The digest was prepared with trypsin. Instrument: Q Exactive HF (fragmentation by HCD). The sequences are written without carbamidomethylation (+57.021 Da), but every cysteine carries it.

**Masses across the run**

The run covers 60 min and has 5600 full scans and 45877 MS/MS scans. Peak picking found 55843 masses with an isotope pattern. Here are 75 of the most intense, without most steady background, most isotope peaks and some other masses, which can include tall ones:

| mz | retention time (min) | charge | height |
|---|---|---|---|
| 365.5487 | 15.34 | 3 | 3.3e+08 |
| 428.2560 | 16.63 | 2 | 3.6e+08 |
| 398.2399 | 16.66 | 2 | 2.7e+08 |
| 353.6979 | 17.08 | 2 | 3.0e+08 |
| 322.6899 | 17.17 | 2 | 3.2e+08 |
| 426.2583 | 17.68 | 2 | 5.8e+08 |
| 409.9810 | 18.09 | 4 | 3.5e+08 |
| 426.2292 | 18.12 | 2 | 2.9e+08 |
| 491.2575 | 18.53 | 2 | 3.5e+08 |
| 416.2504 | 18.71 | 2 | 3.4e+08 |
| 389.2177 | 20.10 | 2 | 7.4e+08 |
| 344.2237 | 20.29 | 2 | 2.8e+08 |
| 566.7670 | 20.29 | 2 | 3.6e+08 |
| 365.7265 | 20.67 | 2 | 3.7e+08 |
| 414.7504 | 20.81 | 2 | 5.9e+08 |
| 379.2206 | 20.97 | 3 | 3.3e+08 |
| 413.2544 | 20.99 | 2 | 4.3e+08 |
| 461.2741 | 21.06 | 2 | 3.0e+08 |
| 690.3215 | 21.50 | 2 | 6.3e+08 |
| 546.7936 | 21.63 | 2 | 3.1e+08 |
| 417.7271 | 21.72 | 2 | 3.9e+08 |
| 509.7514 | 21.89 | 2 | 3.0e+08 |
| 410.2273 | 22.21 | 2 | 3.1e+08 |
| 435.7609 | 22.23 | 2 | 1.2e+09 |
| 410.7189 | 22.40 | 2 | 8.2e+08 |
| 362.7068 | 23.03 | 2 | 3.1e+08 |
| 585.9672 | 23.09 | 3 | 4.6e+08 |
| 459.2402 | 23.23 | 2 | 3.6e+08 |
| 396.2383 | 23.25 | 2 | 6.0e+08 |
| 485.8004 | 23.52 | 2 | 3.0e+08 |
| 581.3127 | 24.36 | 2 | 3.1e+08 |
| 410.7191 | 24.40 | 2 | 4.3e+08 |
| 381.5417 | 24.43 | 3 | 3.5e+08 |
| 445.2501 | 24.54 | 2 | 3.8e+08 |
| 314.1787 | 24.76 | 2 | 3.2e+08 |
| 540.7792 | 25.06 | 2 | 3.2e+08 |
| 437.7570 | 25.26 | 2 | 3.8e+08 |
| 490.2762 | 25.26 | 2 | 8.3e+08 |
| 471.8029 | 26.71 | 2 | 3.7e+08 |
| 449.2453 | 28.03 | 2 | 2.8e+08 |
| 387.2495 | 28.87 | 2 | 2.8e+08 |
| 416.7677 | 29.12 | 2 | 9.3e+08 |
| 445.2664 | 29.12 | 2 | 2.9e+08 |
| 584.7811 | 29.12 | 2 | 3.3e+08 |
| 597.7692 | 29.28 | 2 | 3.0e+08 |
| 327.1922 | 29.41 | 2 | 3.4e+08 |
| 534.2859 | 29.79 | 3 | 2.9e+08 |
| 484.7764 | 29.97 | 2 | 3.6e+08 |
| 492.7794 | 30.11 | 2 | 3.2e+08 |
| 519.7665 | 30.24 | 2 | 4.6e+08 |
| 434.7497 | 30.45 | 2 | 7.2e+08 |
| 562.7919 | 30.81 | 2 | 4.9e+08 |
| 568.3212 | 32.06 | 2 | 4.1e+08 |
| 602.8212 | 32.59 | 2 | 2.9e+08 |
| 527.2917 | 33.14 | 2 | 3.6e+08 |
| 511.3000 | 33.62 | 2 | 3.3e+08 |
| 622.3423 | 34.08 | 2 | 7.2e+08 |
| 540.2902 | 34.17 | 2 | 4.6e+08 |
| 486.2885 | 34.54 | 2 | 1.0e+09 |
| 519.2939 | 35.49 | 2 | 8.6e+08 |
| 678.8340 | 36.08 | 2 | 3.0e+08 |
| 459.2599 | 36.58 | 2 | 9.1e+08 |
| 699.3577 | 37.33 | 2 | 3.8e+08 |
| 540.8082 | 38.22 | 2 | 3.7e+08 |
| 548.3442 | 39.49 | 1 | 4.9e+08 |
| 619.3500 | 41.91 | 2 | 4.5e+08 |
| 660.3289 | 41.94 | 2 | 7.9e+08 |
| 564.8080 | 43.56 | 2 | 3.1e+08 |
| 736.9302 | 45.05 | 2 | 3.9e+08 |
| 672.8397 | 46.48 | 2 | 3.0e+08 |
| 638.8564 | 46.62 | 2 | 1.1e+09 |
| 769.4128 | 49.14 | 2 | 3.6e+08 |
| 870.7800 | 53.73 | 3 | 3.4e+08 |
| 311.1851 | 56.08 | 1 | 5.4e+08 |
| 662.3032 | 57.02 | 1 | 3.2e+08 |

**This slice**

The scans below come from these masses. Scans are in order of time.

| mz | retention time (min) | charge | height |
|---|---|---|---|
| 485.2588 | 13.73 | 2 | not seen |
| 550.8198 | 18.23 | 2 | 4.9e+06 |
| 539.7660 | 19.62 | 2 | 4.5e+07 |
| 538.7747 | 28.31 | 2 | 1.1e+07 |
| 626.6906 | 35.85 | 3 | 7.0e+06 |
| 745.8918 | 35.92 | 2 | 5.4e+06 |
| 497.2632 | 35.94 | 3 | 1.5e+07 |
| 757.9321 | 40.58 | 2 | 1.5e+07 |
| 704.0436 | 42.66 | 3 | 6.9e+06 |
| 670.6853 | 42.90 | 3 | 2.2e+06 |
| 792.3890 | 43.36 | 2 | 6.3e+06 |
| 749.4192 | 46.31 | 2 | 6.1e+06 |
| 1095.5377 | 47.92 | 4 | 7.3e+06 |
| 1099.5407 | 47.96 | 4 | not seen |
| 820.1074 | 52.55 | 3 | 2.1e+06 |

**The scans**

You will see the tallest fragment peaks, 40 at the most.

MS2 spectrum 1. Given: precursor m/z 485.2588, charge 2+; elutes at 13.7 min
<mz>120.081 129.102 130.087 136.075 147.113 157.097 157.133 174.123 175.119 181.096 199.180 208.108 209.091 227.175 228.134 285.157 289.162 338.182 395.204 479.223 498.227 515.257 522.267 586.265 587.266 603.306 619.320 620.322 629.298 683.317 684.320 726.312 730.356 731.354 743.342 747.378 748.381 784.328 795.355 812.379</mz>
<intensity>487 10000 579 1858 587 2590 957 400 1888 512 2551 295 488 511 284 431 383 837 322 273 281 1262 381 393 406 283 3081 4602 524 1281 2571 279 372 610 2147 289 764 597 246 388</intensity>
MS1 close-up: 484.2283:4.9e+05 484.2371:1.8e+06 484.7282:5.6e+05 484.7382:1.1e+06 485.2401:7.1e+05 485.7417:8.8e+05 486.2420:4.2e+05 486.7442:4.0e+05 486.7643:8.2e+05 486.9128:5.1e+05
Top hit: LINNPENR [high, 99%]
Marked peaks: y1 at 175.119 | a2 at 199.180 | b2 at 227.175 | y2 at 289.162 | y4-NH3 at 498.227 | y4 at 515.257 | y5 at 629.298 | y6-NH3 at 726.312 | y6 at 743.342

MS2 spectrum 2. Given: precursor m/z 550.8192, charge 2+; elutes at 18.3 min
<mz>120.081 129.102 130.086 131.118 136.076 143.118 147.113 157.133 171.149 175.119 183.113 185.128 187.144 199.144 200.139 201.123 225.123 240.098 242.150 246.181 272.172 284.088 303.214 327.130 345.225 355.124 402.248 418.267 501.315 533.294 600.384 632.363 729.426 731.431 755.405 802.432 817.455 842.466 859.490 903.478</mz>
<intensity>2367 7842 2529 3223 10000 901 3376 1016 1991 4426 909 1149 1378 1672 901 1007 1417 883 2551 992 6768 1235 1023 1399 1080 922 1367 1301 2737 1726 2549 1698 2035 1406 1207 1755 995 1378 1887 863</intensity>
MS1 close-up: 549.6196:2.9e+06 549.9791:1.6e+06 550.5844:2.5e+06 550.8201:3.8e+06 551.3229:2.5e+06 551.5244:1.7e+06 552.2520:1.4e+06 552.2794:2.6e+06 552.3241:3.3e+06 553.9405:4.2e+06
Top hit: IQQVVDTAVK [high, 99%]
Marked peaks: y1-H2O at 129.102 | y1-NH3 at 130.086 | y1 at 147.113 | b2-NH3 at 225.123 | b2 at 242.150 | y2 at 246.181 | y4 at 418.267 | y5 at 533.294 | y6 at 632.363 | y7 at 731.431 | y8-NH3 at 842.466 | y8 at 859.490

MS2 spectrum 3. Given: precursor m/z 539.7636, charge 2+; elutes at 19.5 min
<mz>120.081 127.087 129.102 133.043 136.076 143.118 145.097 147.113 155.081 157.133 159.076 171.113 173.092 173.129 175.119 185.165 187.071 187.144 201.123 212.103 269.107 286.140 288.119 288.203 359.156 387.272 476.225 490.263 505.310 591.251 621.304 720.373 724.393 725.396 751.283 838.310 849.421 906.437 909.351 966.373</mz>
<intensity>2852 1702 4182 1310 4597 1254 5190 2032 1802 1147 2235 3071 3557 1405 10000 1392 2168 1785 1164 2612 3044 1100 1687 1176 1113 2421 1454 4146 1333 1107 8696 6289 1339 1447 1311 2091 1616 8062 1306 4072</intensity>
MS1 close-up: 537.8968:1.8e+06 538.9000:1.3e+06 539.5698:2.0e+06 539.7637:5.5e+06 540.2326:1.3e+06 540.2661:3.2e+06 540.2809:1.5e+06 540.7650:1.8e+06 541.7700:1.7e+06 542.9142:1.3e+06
Top hit: ATGEVMSIDR [high, 99%]
Marked peaks: a2 at 145.097 | b2-H2O at 155.081 | internal TG at 159.076 | b2 at 173.092 | internal SI-CO at 173.129 | y1 at 175.119 | internal GE at 187.071 | internal SI at 201.123 | b3-H2O at 212.103 | internal GEV at 286.140 | internal TGE at 288.119 | b4 at 359.156 | y4 at 490.263 | y5 at 621.304 | y6 at 720.373 | y7 at 849.421 | y8 at 906.437

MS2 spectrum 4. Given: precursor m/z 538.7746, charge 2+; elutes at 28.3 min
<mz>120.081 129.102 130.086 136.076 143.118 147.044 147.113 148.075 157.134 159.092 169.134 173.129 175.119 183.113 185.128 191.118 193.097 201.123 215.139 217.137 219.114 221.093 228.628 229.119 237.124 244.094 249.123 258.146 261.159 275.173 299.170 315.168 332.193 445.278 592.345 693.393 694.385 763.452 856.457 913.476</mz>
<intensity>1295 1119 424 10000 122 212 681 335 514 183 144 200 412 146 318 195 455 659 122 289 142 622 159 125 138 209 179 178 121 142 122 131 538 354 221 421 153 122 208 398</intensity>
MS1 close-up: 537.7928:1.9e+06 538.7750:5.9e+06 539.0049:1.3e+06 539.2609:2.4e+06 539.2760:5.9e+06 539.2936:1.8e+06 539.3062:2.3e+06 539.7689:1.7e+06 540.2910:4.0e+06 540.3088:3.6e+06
Top hit: YGYTFLGQK [high, 99%]
Marked peaks: immonium F at 120.081 | y1-H2O at 129.102 | y1-NH3 at 130.086 | immonium Y at 136.076 | y1 at 147.113 | a2 at 193.097 | b2 at 221.093 | internal TF at 249.123 | y2-NH3 at 258.146 | internal FL at 261.159 | y2 at 275.173 | internal LGQ at 299.170 | y3-NH3 at 315.168 | y3 at 332.193 | y4 at 445.278 | y5 at 592.345 | y6 at 693.393 | y7 at 856.457 | y8 at 913.476

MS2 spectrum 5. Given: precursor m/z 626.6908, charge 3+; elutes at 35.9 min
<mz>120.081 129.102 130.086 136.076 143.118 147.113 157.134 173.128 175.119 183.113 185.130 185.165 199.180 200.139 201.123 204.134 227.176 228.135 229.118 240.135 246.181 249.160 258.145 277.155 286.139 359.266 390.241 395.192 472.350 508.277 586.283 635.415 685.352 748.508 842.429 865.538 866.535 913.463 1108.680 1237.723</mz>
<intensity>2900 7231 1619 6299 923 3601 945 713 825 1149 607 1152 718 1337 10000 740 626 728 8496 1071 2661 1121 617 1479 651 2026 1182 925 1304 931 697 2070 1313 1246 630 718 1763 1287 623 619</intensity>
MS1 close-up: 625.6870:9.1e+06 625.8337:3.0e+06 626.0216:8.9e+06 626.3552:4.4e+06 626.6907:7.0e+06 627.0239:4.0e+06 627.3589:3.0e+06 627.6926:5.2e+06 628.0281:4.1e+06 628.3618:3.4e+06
Top hit: VEVGEKEAAVDLYIIVK selected as M+3 [high, 99%]
Marked peaks: y1-H2O at 129.102 | y1-NH3 at 130.086 | immonium Y at 136.076 | y1 at 147.113 | internal II-CO at 199.180 | a2 at 201.123 | internal II at 227.176 | b2 at 229.118 | internal EK-H2O at 240.135 | y2 at 246.181 | internal LY-CO at 249.160 | internal EK at 258.145 | internal LY at 277.155 | internal EVG at 286.139 | y3 at 359.266 | internal LYI at 390.241 | y4 at 472.350 | y5 at 635.415 | b8 at 842.429 | b9 at 913.463

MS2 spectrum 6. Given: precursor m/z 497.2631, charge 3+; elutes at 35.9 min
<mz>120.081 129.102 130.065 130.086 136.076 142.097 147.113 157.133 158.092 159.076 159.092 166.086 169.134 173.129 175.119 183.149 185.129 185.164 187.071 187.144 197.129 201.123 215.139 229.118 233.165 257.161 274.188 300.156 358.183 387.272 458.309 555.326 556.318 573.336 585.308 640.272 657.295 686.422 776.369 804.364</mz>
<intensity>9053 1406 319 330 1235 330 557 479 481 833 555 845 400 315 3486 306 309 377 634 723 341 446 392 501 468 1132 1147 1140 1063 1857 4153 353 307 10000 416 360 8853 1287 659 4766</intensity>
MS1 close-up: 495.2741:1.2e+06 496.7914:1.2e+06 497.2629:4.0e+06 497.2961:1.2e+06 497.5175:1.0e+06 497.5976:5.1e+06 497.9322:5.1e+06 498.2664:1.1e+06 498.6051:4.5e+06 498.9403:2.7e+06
Top hit: SNRPSDFIDALVR [high, 99%]
Marked peaks: immonium F at 120.081 | internal AL-CO at 157.133 | y1-NH3 at 158.092 | internal DA-CO at 159.076 | y1 at 175.119 | internal AL at 185.129 | internal DA at 187.071 | internal ID-CO at 201.123 | internal ID at 229.118 | y2-NH3 at 257.161 | y2 at 274.188 | internal IDA at 300.156 | b3 at 358.183 | y3 at 387.272 | y4 at 458.309 | y5-H2O at 555.326 | y5 at 573.336 | b6-NH3 at 640.272 | b6 at 657.295 | y6 at 686.422 | a7 at 776.369 | b7 at 804.364

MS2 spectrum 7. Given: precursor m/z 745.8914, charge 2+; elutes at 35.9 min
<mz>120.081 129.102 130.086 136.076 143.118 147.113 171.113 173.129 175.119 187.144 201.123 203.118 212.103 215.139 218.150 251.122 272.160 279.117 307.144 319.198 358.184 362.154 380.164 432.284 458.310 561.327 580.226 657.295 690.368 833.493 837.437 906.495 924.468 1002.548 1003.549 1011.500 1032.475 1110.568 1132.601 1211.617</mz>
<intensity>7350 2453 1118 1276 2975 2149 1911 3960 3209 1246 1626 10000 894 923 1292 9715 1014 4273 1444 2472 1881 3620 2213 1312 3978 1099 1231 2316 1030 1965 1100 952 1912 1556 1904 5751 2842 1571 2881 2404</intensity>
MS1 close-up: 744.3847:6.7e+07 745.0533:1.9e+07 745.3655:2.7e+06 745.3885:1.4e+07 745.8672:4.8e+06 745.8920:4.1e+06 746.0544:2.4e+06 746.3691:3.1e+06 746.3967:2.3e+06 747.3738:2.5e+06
Top hit: SNRPSDFIDALVR selected as M+1 [low, 60%]
Marked peaks: immonium F at 120.081 | y1 at 175.119 | b3 at 358.184 | y4 at 458.310 | b6 at 657.295 | y7 at 833.493 | b9 at 1032.475 | y10 at 1132.601

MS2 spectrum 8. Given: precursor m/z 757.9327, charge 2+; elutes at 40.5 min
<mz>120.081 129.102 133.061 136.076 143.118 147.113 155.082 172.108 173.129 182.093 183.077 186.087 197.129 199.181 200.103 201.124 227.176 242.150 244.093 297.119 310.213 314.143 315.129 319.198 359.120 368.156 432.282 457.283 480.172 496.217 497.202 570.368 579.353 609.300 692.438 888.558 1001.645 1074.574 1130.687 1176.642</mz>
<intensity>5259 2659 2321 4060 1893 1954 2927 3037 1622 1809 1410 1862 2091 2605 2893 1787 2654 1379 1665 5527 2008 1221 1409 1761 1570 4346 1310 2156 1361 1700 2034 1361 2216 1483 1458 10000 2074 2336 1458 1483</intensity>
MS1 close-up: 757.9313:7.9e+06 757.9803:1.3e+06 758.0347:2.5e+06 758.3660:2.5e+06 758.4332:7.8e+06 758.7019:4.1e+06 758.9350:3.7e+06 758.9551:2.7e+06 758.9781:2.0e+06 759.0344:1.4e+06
Top hit: QANAEIPVIFLTAK [high, 99%]
Marked peaks: immonium F at 120.081 | y1-H2O at 129.102 | y1 at 147.113 | a2 at 172.108 | b2-H2O at 182.093 | b2-NH3 at 183.077 | internal AN at 186.087 | internal PV at 197.129 | b2 at 200.103 | y2-NH3 at 201.124 | b3-NH3 at 297.119 | internal IPV at 310.213 | b3 at 314.143 | internal NAE at 315.129 | y3 at 319.198 | b4-NH3 at 368.156 | y4 at 432.282 | internal PVIF at 457.283 | b5-H2O at 496.217 | b5-NH3 at 497.202 | internal PVIFL at 570.368 | y5 at 579.353 | b6-H2O at 609.300 | y6 at 692.438 | y8 at 888.558 | y9 at 1001.645 | y10 at 1130.687

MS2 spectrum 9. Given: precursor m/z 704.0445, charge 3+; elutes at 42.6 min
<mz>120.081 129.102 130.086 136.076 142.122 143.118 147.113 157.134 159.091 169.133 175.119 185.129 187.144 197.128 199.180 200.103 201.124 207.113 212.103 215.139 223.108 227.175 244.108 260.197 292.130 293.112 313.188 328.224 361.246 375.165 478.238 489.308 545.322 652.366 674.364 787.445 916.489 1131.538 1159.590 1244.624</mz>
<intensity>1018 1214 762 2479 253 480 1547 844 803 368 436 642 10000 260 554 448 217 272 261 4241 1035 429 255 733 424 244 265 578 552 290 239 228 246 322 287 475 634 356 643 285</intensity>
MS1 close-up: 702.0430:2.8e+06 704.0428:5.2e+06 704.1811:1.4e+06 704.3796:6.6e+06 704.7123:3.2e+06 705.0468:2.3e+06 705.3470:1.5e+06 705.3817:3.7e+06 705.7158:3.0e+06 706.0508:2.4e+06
Top hit: TLLAQFEAERDAIYQTIK [fairly high, 90%]
Marked peaks: immonium F at 120.081 | y1-H2O at 129.102 | y1-NH3 at 130.086 | immonium Y at 136.076 | y1 at 147.113 | internal LA-CO at 157.134 | internal LA at 185.129 | a2 at 187.144 | b2-H2O at 197.128 | internal LL-CO at 199.180 | internal AQ at 200.103 | b2 at 215.139 | internal LL at 227.175 | y2 at 260.197 | internal YQ at 292.130 | internal LAQ at 313.188 | b3 at 328.224 | y3 at 361.246 | y4 at 489.308 | y5 at 652.366

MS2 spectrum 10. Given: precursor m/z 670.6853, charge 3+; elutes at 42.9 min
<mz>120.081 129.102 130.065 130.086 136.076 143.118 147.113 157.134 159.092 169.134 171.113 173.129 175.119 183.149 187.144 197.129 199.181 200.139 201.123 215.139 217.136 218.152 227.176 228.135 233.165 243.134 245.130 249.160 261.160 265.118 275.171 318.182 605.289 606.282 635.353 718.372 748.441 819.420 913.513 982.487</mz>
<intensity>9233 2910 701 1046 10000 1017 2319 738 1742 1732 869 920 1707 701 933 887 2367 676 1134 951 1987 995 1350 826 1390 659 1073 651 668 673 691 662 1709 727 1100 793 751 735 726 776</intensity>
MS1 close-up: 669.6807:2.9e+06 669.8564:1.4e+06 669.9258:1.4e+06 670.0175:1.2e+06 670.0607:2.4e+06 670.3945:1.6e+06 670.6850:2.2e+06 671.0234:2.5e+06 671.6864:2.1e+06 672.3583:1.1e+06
Top hit: ILNAAGADLEYEIFNVGAK selected as M+2 [fairly high, 90%]
Marked peaks: immonium F at 120.081 | y1-H2O at 129.102 | y1-NH3 at 130.086 | immonium Y at 136.076 | y1 at 147.113 | a2 at 199.181 | y2-H2O at 200.139 | y2-NH3 at 201.123 | internal LE-CO at 215.139 | y2 at 218.152 | b2 at 227.176 | internal LN at 228.135 | internal IF-CO at 233.165 | internal LE at 243.134 | internal IF at 261.160 | y3 at 275.171 | y6++ at 318.182 | y6 at 635.353 | y7 at 748.441

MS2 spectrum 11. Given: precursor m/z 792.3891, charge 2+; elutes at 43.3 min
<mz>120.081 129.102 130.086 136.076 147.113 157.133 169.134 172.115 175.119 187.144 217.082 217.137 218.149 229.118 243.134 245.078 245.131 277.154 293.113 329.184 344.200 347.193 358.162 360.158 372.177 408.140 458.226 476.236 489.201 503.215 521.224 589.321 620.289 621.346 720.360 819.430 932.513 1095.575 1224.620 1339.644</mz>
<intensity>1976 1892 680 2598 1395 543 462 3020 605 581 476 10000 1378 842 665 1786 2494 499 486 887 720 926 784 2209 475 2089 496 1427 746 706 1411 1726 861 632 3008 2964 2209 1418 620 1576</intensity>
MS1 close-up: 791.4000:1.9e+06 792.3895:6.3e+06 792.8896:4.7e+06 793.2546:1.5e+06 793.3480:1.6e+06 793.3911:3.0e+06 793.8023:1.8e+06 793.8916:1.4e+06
Top hit: MLDEYLVMLEEAK [high, 99%]
Marked peaks: y1-H2O at 129.102 | y1-NH3 at 130.086 | immonium Y at 136.076 | y1 at 147.113 | internal DE-CO at 217.082 | a2 at 217.137 | y2 at 218.149 | internal LD at 229.118 | internal LE at 243.134 | internal DE at 245.078 | b2 at 245.131 | internal YL at 277.154 | internal EY at 293.113 | y3-H2O at 329.184 | internal LVM at 344.200 | y3 at 347.193 | internal LDE at 358.162 | b3 at 360.158 | internal LEE at 372.177 | internal DEY at 408.140 | y4-H2O at 458.226 | y4 at 476.236 | b4 at 489.201 | internal MLEE at 503.215 | internal LDEY at 521.224 | y5 at 589.321 | y6 at 720.360 | y7 at 819.430 | y8 at 932.513 | y9 at 1095.575 | y10 at 1224.620 | y11 at 1339.644

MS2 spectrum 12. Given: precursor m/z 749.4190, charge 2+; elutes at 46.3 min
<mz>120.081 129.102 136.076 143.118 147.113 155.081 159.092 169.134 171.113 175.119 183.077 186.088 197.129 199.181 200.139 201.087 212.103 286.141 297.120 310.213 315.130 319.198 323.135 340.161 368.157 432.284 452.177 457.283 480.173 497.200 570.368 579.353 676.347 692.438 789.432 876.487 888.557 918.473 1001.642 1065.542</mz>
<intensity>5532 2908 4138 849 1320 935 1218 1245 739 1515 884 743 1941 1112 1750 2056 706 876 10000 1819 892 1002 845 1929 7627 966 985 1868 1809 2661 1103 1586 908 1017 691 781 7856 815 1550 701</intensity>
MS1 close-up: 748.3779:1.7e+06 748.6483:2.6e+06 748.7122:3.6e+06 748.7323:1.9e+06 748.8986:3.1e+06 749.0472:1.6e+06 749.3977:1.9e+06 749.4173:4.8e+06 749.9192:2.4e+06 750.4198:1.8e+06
Compared with scan 8, the neutral mass is about 17.03 Da lighter. Shared peaks include that scan's y1, y3, y4, y5, y6, y8 and y9. Shifted by that mass: that scan's b2 to 183.077, b3 to 297.120.
Top hit: [-17.0265]-QANAEIPVIFLTAK [high, 99%]
Marked peaks: immonium F at 120.081 | y1-H2O at 129.102 | y1 at 147.113 | a2 at 155.081 | internal PV-CO at 169.134 | b2 at 183.077 | internal AN at 186.088 | internal PV at 197.129 | y2-H2O at 200.139 | internal AE at 201.087 | b3 at 297.120 | internal IPV at 310.213 | internal NAE at 315.130 | y3 at 319.198 | a4 at 340.161 | b4 at 368.157 | y4 at 432.284 | internal PVIF at 457.283 | b5-NH3 at 480.173 | b5 at 497.200 | internal PVIFL at 570.368 | y5 at 579.353 | y6 at 692.438 | y8 at 888.557 | y9 at 1001.642

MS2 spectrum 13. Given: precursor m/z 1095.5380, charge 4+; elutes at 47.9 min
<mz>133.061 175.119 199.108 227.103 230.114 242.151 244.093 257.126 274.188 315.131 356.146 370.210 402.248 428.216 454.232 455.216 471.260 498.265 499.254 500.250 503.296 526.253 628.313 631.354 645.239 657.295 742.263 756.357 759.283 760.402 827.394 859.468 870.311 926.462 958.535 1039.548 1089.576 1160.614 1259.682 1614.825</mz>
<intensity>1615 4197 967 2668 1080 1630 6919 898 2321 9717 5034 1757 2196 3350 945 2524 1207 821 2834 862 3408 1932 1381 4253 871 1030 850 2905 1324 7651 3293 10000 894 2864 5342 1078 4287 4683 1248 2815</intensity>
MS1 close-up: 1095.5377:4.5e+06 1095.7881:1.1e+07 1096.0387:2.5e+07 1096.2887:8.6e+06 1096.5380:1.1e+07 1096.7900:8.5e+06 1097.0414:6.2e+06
Top hit: DQALAEGAAVIQQLQTQLQNCQNNQPEEVAMVVEQTQVR [high, 99%]
Marked peaks: y1 at 175.119 | internal PE-CO at 199.108 | internal PE at 227.103 | internal QT at 230.114 | internal IQ at 242.151 | b2 at 244.093 | internal QQ at 257.126 | y2 at 274.188 | b3 at 315.131 | internal PEE at 356.146 | internal IQQ at 370.210 | y3 at 402.248 | b4 at 428.216 | internal PEEV at 455.216 | y8-NH3++ at 471.260 | internal QQLQ at 498.265 | b5 at 499.254 | y4 at 503.296 | internal PEEVA at 526.253 | y5 at 631.354 | internal PEEVAM at 657.295 | b8 at 756.357 | y6 at 760.402 | b9 at 827.394 | y7 at 859.468 | b10 at 926.462 | y8 at 958.535 | b11 at 1039.548 | y9 at 1089.576 | y10 at 1160.614 | y11 at 1259.682 | y14 at 1614.825

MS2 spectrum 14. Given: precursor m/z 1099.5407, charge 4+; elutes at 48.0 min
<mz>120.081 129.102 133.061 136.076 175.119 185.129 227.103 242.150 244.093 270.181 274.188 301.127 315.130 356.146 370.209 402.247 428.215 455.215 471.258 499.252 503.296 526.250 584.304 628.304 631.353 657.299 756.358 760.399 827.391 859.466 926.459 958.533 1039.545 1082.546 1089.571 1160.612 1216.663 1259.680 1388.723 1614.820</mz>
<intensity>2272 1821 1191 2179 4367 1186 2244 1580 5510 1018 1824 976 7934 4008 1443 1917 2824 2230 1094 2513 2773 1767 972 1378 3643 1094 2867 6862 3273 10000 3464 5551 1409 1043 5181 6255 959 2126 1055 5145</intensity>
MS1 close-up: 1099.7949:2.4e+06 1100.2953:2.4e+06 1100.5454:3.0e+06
Relative to scan 13, this peptide measures about 16.01 Da heavier. Shared peaks include that scan's y4, y5, y6, y7, y8, y9, y10 and y11.
Top hit: DQALAEGAAVIQQLQTQLQNCQNNQP[+15.9949]EEVAMVVEQTQVR [high, 99%]
Marked peaks: y1 at 175.119 | internal AL at 185.129 | internal IQ at 242.150 | b2 at 244.093 | y2 at 274.188 | b3 at 315.130 | internal IQQ at 370.209 | y3 at 402.247 | b4 at 428.215 | y8-NH3++ at 471.258 | b5 at 499.252 | y4 at 503.296 | y5 at 631.353 | b8 at 756.358 | y6 at 760.399 | b9 at 827.391 | y7 at 859.466 | b10 at 926.459 | y8 at 958.533 | b11 at 1039.545 | y9 at 1089.571 | y10 at 1160.612 | y11 at 1259.680 | y12 at 1388.723

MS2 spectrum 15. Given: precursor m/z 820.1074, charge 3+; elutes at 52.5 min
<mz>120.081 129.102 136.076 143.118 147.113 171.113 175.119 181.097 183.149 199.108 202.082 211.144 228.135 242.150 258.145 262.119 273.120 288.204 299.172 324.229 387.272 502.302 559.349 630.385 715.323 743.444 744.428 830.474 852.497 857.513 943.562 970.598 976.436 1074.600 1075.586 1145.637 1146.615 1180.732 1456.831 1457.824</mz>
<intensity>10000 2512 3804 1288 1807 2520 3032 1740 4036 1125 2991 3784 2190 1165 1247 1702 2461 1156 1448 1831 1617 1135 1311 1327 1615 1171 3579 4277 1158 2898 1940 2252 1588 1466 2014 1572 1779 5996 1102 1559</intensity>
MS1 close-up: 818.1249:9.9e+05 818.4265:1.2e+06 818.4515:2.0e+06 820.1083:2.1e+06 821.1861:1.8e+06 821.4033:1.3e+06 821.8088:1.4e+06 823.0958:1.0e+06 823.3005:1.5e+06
Top hit: unidentified

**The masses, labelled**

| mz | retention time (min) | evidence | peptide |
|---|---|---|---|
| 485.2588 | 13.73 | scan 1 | LINNPENR |
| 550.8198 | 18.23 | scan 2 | IQQVVDTAVK |
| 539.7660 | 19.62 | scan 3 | ATGEVMSIDR |
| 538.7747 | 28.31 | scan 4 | YGYTFLGQK |
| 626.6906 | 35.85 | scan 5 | VEVGEKEAAVDLYIIVK selected as M+3 |
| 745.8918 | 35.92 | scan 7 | SNRPSDFIDALVR selected as M+1 (uncertain) |
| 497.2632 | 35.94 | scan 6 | SNRPSDFIDALVR |
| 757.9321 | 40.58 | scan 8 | QANAEIPVIFLTAK |
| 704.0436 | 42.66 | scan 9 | TLLAQFEAERDAIYQTIK |
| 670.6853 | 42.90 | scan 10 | ILNAAGADLEYEIFNVGAK selected as M+2 |
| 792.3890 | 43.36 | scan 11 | MLDEYLVMLEEAK |
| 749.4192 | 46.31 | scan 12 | [-17.0265]-QANAEIPVIFLTAK |
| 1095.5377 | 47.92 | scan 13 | DQALAEGAAVIQQLQTQLQNCQNNQPEEVAMVVEQTQVR |
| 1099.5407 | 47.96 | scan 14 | DQALAEGAAVIQQLQTQLQNCQNNQP[+15.9949]EEVAMVVEQTQVR |
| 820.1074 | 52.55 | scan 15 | unlabelled |